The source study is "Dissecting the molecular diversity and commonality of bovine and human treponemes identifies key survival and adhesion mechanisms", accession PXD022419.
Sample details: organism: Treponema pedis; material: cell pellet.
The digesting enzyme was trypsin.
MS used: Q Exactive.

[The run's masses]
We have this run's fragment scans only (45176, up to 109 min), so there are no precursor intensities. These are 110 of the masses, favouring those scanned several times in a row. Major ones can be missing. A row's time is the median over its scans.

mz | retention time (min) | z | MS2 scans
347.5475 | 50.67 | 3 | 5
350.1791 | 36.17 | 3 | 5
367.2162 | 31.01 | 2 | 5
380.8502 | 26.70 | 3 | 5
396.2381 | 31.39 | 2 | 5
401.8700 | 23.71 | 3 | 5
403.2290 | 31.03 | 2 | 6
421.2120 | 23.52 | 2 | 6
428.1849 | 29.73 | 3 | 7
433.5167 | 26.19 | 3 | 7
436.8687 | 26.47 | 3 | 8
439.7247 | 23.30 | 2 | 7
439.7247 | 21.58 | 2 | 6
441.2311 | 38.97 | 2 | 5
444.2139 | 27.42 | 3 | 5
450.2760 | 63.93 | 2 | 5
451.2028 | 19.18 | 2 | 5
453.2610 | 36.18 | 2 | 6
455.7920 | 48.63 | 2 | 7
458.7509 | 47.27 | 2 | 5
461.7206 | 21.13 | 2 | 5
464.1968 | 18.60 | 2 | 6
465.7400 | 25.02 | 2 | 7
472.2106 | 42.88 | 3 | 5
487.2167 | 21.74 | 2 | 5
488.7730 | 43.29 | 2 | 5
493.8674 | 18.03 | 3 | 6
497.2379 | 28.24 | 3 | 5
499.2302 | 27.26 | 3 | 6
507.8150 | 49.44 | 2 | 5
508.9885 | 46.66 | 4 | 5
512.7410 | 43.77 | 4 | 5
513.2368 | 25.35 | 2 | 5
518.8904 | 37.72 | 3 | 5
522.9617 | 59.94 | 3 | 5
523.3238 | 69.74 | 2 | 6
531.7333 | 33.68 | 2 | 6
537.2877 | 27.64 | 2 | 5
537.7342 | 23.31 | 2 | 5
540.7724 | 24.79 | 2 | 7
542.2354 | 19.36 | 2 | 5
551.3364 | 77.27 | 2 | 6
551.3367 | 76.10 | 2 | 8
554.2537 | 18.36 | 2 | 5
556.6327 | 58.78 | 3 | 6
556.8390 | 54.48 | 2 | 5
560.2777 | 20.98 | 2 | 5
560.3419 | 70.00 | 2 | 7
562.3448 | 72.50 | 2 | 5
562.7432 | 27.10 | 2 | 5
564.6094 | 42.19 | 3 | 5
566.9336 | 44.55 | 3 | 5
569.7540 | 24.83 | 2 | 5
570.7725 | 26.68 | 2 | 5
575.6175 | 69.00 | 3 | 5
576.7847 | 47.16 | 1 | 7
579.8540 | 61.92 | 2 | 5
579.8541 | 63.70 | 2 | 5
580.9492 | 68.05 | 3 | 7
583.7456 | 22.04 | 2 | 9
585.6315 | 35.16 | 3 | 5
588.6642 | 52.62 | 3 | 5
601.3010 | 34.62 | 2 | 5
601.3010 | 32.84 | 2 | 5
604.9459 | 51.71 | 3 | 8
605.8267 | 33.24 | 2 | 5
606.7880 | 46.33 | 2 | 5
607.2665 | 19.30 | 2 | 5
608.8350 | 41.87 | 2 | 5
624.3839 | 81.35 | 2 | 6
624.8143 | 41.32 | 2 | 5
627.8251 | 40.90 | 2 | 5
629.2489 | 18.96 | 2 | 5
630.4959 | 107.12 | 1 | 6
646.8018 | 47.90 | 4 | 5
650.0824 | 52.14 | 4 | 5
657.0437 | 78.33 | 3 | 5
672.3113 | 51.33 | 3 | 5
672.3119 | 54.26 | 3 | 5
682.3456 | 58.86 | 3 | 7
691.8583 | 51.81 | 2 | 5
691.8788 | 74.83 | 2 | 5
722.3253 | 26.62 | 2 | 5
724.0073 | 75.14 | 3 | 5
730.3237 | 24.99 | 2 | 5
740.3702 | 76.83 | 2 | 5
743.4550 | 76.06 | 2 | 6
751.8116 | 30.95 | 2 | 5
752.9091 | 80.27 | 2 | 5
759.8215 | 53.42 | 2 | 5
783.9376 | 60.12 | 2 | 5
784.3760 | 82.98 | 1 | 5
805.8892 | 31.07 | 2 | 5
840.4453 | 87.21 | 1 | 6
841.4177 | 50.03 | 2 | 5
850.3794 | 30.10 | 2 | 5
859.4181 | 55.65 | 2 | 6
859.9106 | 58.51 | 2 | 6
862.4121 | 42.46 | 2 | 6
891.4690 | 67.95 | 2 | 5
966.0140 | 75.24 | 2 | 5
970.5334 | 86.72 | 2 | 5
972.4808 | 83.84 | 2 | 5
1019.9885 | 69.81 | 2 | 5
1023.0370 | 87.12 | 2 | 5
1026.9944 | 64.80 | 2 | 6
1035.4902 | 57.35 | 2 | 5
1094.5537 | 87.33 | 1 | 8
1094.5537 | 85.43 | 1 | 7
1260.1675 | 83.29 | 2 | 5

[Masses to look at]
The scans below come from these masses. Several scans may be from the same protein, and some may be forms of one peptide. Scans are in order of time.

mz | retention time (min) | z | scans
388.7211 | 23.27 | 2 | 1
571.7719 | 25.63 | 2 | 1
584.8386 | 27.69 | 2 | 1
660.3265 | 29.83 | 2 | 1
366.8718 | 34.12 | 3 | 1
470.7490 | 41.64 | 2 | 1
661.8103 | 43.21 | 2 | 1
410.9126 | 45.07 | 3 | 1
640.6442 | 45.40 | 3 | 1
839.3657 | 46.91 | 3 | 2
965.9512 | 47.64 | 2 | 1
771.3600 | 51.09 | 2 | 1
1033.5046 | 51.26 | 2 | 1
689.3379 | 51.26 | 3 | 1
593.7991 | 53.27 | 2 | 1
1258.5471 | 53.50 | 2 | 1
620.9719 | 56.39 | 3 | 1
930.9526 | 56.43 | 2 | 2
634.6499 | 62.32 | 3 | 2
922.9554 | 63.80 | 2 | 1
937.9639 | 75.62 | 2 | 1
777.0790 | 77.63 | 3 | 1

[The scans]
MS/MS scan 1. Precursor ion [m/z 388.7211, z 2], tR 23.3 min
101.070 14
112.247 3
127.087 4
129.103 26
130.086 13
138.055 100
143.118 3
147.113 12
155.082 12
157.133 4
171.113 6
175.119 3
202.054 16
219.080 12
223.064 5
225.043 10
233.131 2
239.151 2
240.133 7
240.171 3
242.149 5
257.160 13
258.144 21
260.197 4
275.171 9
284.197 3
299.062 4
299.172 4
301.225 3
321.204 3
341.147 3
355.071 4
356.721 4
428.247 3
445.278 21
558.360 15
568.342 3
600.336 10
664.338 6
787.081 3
Peak annotations: y1 (147.113); y2 (275.171); y4 (445.278); y5 (558.360); b2 (219.080); y1-H2O (129.103); y1-NH3 (130.086); y2-H2O (257.160); y2-NH3 (258.144); y4-NH3 (428.247); b2-CH4SO (155.082); prec-CH4SO^2+ (356.721); internal IGL (284.197); internal GLQ (299.172); Imm-Q (101.070)
Possible peptides:
  AM[+15.9949]IGLQK (prob. 98%)

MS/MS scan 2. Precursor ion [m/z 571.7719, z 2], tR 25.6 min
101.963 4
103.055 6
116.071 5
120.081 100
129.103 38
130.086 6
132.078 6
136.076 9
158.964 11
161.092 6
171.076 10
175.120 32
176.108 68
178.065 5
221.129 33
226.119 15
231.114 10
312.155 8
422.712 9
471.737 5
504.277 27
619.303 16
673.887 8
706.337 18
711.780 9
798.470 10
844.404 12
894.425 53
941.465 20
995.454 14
Peak annotations: y1 (175.120); y4 (504.277); y5 (619.303); y6 (706.337); y8 (894.425); y9 (995.454); b2-H2O (231.114); a2 (221.129); Imm-F (120.081)
Possible peptides:
  FTSTSDLSER (prob. 99%)

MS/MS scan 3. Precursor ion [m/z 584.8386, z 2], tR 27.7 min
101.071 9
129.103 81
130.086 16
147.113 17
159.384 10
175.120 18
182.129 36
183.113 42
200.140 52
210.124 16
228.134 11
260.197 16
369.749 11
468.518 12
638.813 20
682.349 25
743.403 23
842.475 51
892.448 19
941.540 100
Peak annotations: y1 (147.113); y2 (260.197); y6 (743.403); y7 (842.475); y8 (941.540); b2 (228.134); y1-H2O (129.103); y1-NH3 (130.086); b2-H2O (210.124); b8-NH3 (892.448); a1 (101.071); a2 (200.140)
Possible peptides:
  QVVVDRPDLK (prob. 95%)

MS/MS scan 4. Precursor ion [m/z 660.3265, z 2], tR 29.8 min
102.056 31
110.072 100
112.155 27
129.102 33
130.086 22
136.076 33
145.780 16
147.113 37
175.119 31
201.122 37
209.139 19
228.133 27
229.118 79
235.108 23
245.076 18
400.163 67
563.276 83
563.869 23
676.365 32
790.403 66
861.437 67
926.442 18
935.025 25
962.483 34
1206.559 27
Peak annotations: y1 (175.119); y5 (563.276); y6 (676.365); y7 (790.403); y8 (861.437); y9 (962.483); y11 (1206.559); b2 (229.118); a2 (201.122); internal NL (228.133); internal DE (245.076); Imm-E (102.056)
Possible peptides:
  LDETANLSETAR (prob. 99%)

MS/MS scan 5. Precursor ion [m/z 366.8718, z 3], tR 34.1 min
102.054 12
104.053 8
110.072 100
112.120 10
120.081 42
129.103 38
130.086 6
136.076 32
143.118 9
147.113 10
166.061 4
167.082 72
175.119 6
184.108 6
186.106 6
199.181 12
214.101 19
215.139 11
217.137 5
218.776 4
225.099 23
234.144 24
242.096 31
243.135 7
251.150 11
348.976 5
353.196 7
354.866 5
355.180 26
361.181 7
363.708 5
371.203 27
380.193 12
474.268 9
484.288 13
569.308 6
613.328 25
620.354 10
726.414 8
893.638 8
Peak annotations: y1 (147.113); y2 (234.144); y3 (371.203); y3^2+ (186.106); y4 (484.288); y5 (613.328); y6 (726.414); y6^2+ (363.708); y1-H2O (129.103); y1-NH3 (130.086); y3-H2O (353.196); b2-H2O (242.096); b3-H2O (355.180); internal LE-CO (215.139); internal HS (225.099); internal LE (243.135); internal LH (251.150); internal ELH (380.193); Imm-E (102.054); Imm-M (104.053); Imm-H (110.072)
Possible peptides:
  QMILELHSK (prob. 99%)

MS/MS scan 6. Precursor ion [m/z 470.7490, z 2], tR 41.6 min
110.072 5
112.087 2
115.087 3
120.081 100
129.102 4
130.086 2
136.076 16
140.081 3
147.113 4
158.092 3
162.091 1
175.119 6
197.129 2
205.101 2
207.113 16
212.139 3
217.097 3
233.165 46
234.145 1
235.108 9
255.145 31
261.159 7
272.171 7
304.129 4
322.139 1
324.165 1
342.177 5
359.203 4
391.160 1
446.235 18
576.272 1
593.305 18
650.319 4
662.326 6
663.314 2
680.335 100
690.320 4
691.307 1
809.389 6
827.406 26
Peak annotations: y1 (175.119); y2 (272.171); y3 (359.203); y4 (446.235); y5 (593.305); y6 (680.335); y7 (827.406); b2 (261.159); y1-NH3 (158.092); y2-NH3 (255.145); y3-NH3 (342.177); y5-NH3 (576.272); y6-H2O (662.326); y6-NH3 (663.314); y7-H2O (809.389); a2 (233.165); internal FS-CO (207.113); internal FS-H2O (217.097); internal FS (235.108); internal SFS-H2O (304.129); internal SFS (322.139); Imm-R-NH3 (112.087); Imm-F (120.081)
Possible peptides:
  LFSFSSPR (prob. 99%)

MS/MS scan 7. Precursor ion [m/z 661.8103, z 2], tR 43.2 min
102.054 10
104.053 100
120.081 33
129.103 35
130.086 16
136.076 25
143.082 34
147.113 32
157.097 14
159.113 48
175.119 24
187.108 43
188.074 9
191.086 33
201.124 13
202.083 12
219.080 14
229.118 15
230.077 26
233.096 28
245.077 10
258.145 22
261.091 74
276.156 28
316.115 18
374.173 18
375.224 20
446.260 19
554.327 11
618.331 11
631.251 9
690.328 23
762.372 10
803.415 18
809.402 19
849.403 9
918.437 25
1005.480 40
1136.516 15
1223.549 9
Peak annotations: y1 (147.113); y2 (276.156); y3 (375.224); y4 (446.260); y6 (690.328); y7 (803.415); y8 (918.437); y9 (1005.480); y10 (1136.516); y11 (1223.549); b2 (187.108); y1-H2O (129.103); y1-NH3 (130.086); y2-H2O (258.145); a2 (159.113); internal SM-CO (191.086); internal DL-CO (201.124); internal SM (219.080); internal DL (229.118); internal DE (245.077); internal DEA (316.115); Imm-E (102.054); Imm-M (104.053)
Possible peptides:
  VSMSDLDEAVEK (prob. 99%)

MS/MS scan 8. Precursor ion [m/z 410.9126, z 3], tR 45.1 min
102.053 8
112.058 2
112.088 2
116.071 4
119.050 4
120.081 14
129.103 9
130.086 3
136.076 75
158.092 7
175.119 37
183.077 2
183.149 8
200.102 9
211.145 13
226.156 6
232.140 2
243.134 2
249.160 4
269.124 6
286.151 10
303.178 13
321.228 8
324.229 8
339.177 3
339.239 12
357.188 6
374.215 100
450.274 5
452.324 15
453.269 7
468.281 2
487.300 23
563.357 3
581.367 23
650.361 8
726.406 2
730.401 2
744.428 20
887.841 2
Peak annotations: y1 (175.119); y2 (303.178); y3 (374.215); y4 (487.300); y5 (650.361); b2 (226.156); b3 (339.239); b4 (452.324); b5 (581.367); b6 (744.428); y1-NH3 (158.092); y2-NH3 (286.151); y3-NH3 (357.188); b3-H2O (321.228); b5-H2O (563.357); internal PL-CO (183.149); internal AQ (200.102); internal PL (211.145); internal LE (243.134); internal PLL (324.229); internal PLLE (453.269); Imm-R-NH3 (112.088); Imm-Y (136.076)
Possible peptides:
  KPLLEYIAQR (prob. 99%)

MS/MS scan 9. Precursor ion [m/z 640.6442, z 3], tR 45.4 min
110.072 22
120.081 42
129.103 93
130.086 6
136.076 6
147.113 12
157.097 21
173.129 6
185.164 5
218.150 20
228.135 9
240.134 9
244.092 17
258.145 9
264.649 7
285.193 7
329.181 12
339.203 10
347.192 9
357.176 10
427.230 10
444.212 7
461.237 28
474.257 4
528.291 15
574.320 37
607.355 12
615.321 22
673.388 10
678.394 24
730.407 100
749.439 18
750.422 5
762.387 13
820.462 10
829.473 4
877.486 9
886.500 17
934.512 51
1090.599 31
Peak annotations: y5 (528.291); y5^2+ (264.649); y6 (615.321); y7 (762.387); a2 (173.129); Imm-H (110.072); Imm-F (120.081)
Possible peptides:
  VTHNMGGLGGSFFSPGQAR (prob. 60%)
  another sequence or form (prob. 40%)
Likely co-fragmented peptide: GVTVIHAAAGGVGVGVINEAK, charge 3, m/z 640.36; its peaks: y1 (147.113); b2 (157.097); y2 (218.150); b3 (258.145); y3 (347.192); y4 (461.237); y5 (574.320); b6 (607.355); y6 (673.388); b7 (678.394); y7 (730.407); b9 (820.462); y8 (829.473); b10 (877.486); y9 (886.500); b11 (934.512); b13 (1090.599)

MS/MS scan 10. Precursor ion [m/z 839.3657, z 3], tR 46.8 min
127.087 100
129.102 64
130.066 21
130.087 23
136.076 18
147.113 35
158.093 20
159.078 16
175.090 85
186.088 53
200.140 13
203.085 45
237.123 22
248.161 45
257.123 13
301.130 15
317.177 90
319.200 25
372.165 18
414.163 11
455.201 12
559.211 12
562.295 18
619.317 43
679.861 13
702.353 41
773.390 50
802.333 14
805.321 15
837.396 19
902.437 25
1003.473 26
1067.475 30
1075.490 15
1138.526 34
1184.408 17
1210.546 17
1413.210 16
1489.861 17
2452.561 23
Peak annotations: y1 (147.113); y2 (248.161); y3 (319.200); y5 (562.295); y6 (619.317); y8 (837.396); y10 (1067.475); y11 (1138.526); b2 (203.085); y1-H2O (129.102); y1-NH3 (130.087); y7-CH4SO (702.353); y9-CH4SO (902.437); b6-H2O (559.211); a2 (175.090); internal ANA (257.123); internal GGW (301.130); internal WNA (372.165)
Possible peptides:
  AMTGTDGSTWNANAATEAM[+15.9949]GGWATK (prob. 90%)

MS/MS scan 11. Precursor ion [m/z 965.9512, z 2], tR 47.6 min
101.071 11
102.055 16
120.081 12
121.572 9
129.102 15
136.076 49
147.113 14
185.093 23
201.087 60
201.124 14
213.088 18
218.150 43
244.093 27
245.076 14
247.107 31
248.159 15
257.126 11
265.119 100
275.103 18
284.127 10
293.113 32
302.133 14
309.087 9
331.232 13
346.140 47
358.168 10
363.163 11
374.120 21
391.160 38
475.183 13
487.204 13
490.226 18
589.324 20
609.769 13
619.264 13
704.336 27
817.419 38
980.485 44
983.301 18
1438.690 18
Peak annotations: y1 (147.113); y2 (218.150); y3 (331.232); y5 (589.324); y6 (704.336); y7 (817.419); y8 (980.485); y12 (1438.690); b2 (293.113); y1-H2O (129.102); y2-NH3 (201.124); b2-H2O (275.103); b3-H2O (346.140); b4-H2O (475.183); a1 (102.055); a2 (265.119); internal AE (201.087); internal DE (245.076); internal AET (302.133); internal TQQ (358.168); internal IDEE (487.204); Imm-Q (101.071); Imm-Y (136.076)
Possible peptides:
  EYAETTQQYIDEEIAK (prob. 99%)

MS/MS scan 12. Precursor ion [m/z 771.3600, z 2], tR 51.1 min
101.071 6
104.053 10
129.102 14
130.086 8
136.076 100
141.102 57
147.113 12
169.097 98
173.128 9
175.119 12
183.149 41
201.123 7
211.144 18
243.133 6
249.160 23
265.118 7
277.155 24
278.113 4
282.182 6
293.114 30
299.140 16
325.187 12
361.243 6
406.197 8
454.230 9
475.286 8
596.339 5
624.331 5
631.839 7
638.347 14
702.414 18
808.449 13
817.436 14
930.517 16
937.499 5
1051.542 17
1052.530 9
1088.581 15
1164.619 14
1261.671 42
Peak annotations: no assignments
Possible peptides: not identified

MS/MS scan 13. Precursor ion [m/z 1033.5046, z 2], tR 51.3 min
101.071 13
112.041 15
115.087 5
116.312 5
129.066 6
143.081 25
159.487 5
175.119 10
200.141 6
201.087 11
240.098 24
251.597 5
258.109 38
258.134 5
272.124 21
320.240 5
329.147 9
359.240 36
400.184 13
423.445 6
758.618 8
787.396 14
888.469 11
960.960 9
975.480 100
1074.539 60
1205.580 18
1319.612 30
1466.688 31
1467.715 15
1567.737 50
Peak annotations: y1 (175.119); y3 (359.240); y8 (787.396); y9 (888.469); y10 (975.480); y11 (1074.539); y12 (1205.580); y13 (1319.612); y14 (1466.688); y15 (1567.737); b2 (143.081); b3 (272.124); b4 (400.184); a2 (115.087); internal GA (129.066); internal AE (201.087); internal EQ-H2O (240.098); internal EQ (258.109); Imm-Q (101.071)
Possible peptides:
  AAEQVTFNMVSTGAANDLAR (prob. 99%)

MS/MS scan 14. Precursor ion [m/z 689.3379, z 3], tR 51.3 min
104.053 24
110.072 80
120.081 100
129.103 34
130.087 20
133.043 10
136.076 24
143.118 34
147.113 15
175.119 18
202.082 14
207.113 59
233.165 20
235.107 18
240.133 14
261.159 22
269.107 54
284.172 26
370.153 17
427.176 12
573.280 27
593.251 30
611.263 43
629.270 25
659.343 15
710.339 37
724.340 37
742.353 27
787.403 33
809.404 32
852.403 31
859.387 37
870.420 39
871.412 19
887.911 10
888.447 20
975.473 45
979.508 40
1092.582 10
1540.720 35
The same neutral mass as scan 13, in a different charge state and at about the same time. Shared peaks include scan 13's y1, y8 and y10.
Peak annotations: y1 (175.119); y6 (659.343); y8 (787.403); y9 (888.447); y10 (975.473); y9-H2O (870.420); y9-NH3 (871.412); Imm-M (104.053); Imm-F (120.081)
Possible peptides:
  AAEQVTFNMVSTGAANDLAR (prob. 90%)
Likely co-fragmented peptide: MHTASTIAGISFSNC[+57.0215]SLGIVHSMAHK, charge 4, m/z 690.09; its peaks: y1 (147.113); b2 (269.107); y2 (284.172); b3 (370.153); y5 (573.280); b6 (629.270); y6 (710.339); b7 (742.353); y7 (809.404); y9 (979.508); y14 (1540.720)

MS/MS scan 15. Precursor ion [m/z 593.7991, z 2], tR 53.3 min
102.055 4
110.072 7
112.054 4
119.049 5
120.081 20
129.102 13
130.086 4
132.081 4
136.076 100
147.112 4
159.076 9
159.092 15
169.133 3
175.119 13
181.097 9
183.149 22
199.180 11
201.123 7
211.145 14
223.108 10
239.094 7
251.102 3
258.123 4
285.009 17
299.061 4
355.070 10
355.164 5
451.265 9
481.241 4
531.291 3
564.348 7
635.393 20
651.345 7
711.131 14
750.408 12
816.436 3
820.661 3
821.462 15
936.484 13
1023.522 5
Peak annotations: y1 (175.119); y3 (451.265); y4 (564.348); y5 (635.393); y6 (821.462); y7 (936.484); y8 (1023.522); b2 (251.102); a2 (223.108); internal WA (258.123); Imm-Y (136.076); Imm-W (159.092)
Possible peptides:
  YSDWAILYR (prob. 99%)

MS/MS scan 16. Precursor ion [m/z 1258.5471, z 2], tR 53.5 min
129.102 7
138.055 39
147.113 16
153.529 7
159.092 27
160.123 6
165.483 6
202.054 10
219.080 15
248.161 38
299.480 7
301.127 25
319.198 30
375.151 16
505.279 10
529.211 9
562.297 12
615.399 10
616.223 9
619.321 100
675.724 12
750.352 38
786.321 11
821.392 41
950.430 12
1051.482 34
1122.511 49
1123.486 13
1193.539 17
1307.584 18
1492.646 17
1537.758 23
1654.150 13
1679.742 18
Same neutral mass as scan 10, in a different charge state, but 7 min later. A modification may sit on another residue here, which would move the fragments between the two sites. Recurring here: scan 10's y1, y2, y3, y5 and y6.
Peak annotations: y1 (147.113); y2 (248.161); y3 (319.198); y4 (505.279); y5 (562.297); y6 (619.321); y7 (750.352); y8 (821.392); y9 (950.430); y10 (1051.482); y11 (1122.511); y12 (1193.539); y13 (1307.584); b2 (219.080); y1-H2O (129.102); internal WN (301.127); internal TGTD (375.151); Imm-W (159.092)
Possible peptides:
  AM[+15.9949]TGTDGSTWNANAATEAMGGWATK (prob. 99%)

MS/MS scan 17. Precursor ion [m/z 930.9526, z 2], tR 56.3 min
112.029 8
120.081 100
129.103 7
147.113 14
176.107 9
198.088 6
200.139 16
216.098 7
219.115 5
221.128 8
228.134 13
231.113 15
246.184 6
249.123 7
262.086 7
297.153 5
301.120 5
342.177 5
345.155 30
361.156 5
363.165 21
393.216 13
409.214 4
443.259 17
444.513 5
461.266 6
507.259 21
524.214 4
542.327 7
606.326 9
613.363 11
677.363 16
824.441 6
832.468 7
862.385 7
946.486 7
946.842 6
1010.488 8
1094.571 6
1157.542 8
Peak annotations: y1 (147.113); y2 (246.184); y3 (393.216); y4 (507.259); y5 (606.326); y6 (677.363); y9 (1010.488); b2 (249.123); b3 (363.165); y1-H2O (129.103); y4-CH4SO (443.259); y5-CH4SO (542.327); y6-CH4SO (613.363); b2-H2O (231.113); b3-H2O (345.155); a2 (221.128); internal TN-H2O (198.088); internal NL-CO (200.139); internal TN (216.098); internal NL (228.134); internal NM[+15.9949] (262.086); internal NLN (342.177); internal VNM[+15.9949] (361.156); Imm-F (120.081)
Possible peptides:
  FTNLNNFDAFAVNM[+15.9949]VK (prob. 99%)

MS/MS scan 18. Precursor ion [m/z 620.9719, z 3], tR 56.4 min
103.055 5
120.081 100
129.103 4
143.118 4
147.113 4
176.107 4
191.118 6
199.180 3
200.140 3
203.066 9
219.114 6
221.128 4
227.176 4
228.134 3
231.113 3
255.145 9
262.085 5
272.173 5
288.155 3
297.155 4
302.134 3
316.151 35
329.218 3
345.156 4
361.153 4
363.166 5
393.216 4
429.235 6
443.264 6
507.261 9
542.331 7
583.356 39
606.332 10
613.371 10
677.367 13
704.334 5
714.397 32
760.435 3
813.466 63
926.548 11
The same neutral mass as scan 17, in a different charge state and at about the same time. The peaks in common include scan 17's b3, y1, y3, y4, y5 and y6.
Peak annotations: y1 (147.113); y3 (393.216); y4 (507.261); y5 (606.332); y6 (677.367); b3 (363.166); b6 (704.334); y1-H2O (129.103); y3-CH4SO (329.218); y4-CH4SO (443.264); y5-CH4SO (542.331); y6-CH4SO (613.371); y7-CH4SO (760.435); b2-H2O (231.113); b3-H2O (345.156); a2 (221.128); internal VNM[+15.9949] (361.153); Imm-F (120.081)
Possible peptides:
  FTNLNNFDAFAVNM[+15.9949]VK (prob. 90%)
Likely co-fragmented peptide: SDLIVMPTLPR, charge 2, m/z 621.35; its peaks: b2 (203.066); y2 (272.173); b3 (316.151); b4 (429.235); y5 (583.356); y6 (714.397); y7 (813.466); y8 (926.548)

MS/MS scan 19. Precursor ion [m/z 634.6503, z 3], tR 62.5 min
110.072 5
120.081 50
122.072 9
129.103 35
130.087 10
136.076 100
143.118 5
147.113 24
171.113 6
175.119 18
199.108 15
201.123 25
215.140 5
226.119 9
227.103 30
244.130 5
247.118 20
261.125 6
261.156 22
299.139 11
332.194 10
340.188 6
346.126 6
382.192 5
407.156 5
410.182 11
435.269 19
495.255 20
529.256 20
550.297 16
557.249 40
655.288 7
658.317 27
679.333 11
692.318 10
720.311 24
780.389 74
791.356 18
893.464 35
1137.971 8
Peak annotations: y1 (175.119); y3 (435.269); y4 (550.297); y5 (679.333); y6 (780.389); y7 (893.464); y6-NH3^2+ (382.192); internal GI-CO (143.118); internal GI (171.113); internal LT (215.140); internal FL (261.156); internal TED (346.126); internal NEY (407.156); Imm-F (120.081); Imm-Y (136.076)
Possible peptides:
  ASNEYTTAGILTEDFLR picked at isotope +1 (prob. 90%)

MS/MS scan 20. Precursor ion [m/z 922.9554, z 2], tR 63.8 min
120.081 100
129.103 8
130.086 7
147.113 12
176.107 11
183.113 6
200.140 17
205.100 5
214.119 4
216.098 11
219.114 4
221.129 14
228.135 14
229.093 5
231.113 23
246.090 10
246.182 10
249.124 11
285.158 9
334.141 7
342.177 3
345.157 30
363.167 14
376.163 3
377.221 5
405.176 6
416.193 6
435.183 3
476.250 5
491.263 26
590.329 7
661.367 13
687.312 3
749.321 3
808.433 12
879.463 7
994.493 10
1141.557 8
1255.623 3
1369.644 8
Against scan 17, this peptide measures about 15.99 Da lighter. Recurring here: that scan's b2, b3, y1 and y2. Shifted by that mass: scan 17's y3 to 377.221, y4 to 491.263, y5 to 590.329, y6 to 661.367, y9 to 994.493.
Peak annotations: y1 (147.113); y2 (246.182); y3 (377.221); y4 (491.263); y5 (590.329); y6 (661.367); y7 (808.433); y8 (879.463); y9 (994.493); y10 (1141.557); y11 (1255.623); y12 (1369.644); b2 (249.124); b3 (363.167); b4 (476.250); y1-H2O (129.103); y1-NH3 (130.086); b2-H2O (231.113); b3-H2O (345.157); b6-NH3 (687.312); a2 (221.129); internal NL-CO (200.140); internal VN (214.119); internal TN (216.098); internal AF (219.114); internal NL (228.135); internal NN (229.093); internal NM (246.090); internal AVN (285.158); internal FDA (334.141); internal NLN (342.177); internal NNF (376.163); internal DAFA (405.176); internal AVNM (416.193); Imm-F (120.081)
Possible peptides:
  FTNLNNFDAFAVNMVK (prob. 99%)

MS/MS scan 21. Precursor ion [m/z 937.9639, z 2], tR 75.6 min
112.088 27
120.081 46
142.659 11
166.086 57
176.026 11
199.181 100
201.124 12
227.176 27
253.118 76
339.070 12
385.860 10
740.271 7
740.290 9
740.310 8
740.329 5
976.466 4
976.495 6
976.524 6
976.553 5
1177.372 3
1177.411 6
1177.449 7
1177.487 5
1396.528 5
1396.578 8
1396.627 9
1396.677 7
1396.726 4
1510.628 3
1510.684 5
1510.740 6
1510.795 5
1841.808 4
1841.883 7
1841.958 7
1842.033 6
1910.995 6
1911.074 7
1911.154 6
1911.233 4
Peak annotations: no assignments
Possible peptides: not identified

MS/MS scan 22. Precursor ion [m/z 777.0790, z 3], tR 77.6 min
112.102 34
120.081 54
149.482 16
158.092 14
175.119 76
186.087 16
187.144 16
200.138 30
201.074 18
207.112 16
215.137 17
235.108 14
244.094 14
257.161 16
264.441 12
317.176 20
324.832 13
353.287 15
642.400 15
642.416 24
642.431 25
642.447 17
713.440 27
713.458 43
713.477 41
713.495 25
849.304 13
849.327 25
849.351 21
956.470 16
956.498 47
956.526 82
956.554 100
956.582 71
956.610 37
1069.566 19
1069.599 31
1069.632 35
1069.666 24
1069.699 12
Peak annotations: y1 (175.119); y6 (642.431); y7 (713.458); y9 (956.554); y10 (1069.632); b2 (215.137); b9 (849.351); y1-NH3 (158.092); y2-NH3 (257.161); a2 (187.144); internal GAD (244.094)
Possible peptides:
  ITSGC[+57.0215]SGADLANIINEAALLAVR (prob. 90%)

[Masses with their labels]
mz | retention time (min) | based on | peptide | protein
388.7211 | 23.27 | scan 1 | AM[+15.9949]IGLQK | ATP-dependent zinc metalloprotease FtsH (S6A269)
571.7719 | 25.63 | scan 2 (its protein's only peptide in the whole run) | FTSTSDLSER | Lipoprotein (S5ZPY3) (rests on one peptide)
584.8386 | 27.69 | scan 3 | QVVVDRPDLK | ATP-dependent zinc metalloprotease FtsH (S6A269)
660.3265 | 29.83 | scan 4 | LDETANLSETAR | ATP-dependent zinc metalloprotease FtsH (S6A269)
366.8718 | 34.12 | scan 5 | QMILELHSK | ATP-dependent zinc metalloprotease FtsH (S6A269)
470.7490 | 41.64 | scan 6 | LFSFSSPR | ATP-dependent zinc metalloprotease FtsH (S6A269)
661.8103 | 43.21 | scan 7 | VSMSDLDEAVEK | ATP-dependent zinc metalloprotease FtsH (S6A269)
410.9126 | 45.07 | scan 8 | KPLLEYIAQR | ATP-dependent zinc metalloprotease FtsH (S6A269)
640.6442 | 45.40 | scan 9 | VTHNMGGLGGSFFSPGQAR (uncertain) | ATP-dependent zinc metalloprotease FtsH (S6A269), if the peptide is right
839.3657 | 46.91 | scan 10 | AMTGTDGSTWNANAATEAM[+15.9949]GGWATK | Glucose/galactose-binding lipoprotein (A0AA87NS62)
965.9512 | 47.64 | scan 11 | EYAETTQQYIDEEIAK | ATP-dependent zinc metalloprotease FtsH (S6A269)
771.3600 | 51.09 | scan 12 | unknown | -
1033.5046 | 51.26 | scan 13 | AAEQVTFNMVSTGAANDLAR | ATP-dependent zinc metalloprotease FtsH (S6A269)
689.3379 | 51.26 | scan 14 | AAEQVTFNMVSTGAANDLAR | ATP-dependent zinc metalloprotease FtsH (S6A269)
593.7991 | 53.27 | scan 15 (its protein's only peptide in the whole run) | YSDWAILYR | DNA 3'-5' helicase (A0AA87TFX4) (rests on one peptide)
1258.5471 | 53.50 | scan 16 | AM[+15.9949]TGTDGSTWNANAATEAMGGWATK | Glucose/galactose-binding lipoprotein (A0AA87NS62)
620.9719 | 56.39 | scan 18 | FTNLNNFDAFAVNM[+15.9949]VK | Glucose/galactose-binding lipoprotein (A0AA87NS62)
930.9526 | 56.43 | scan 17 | FTNLNNFDAFAVNM[+15.9949]VK | Glucose/galactose-binding lipoprotein (A0AA87NS62)
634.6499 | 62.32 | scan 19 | ASNEYTTAGILTEDFLR picked at isotope +1 | ATP-dependent zinc metalloprotease FtsH (S6A269)
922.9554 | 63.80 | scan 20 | FTNLNNFDAFAVNMVK | Glucose/galactose-binding lipoprotein (A0AA87NS62)
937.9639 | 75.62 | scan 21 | unknown | -
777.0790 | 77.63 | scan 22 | ITSGC[+57.0215]SGADLANIINEAALLAVR | ATP-dependent zinc metalloprotease FtsH (S6A269)

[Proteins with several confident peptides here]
- Scans 1, 3, 4, 5, 6, 7, 8, 11, 13, 14, 19 and 22: 11 peptides of ATP-dependent zinc metalloprotease FtsH (sH, S6A269, Treponema pedis). These scans cover residues 107-131, 370-379, 382-390, 394-428, 434-452, 529-548, 589-604 and 621-630 of its 675 residues. Scan 9 may belong here too.
- Scans 10, 16, 17, 18 and 20: 2 peptides of Glucose/galactose-binding lipoprotein (HMPREF9195_01199, A0AA87NS62, Treponema medium). These scans cover residues 161-185 and 375-390 of its 403 residues.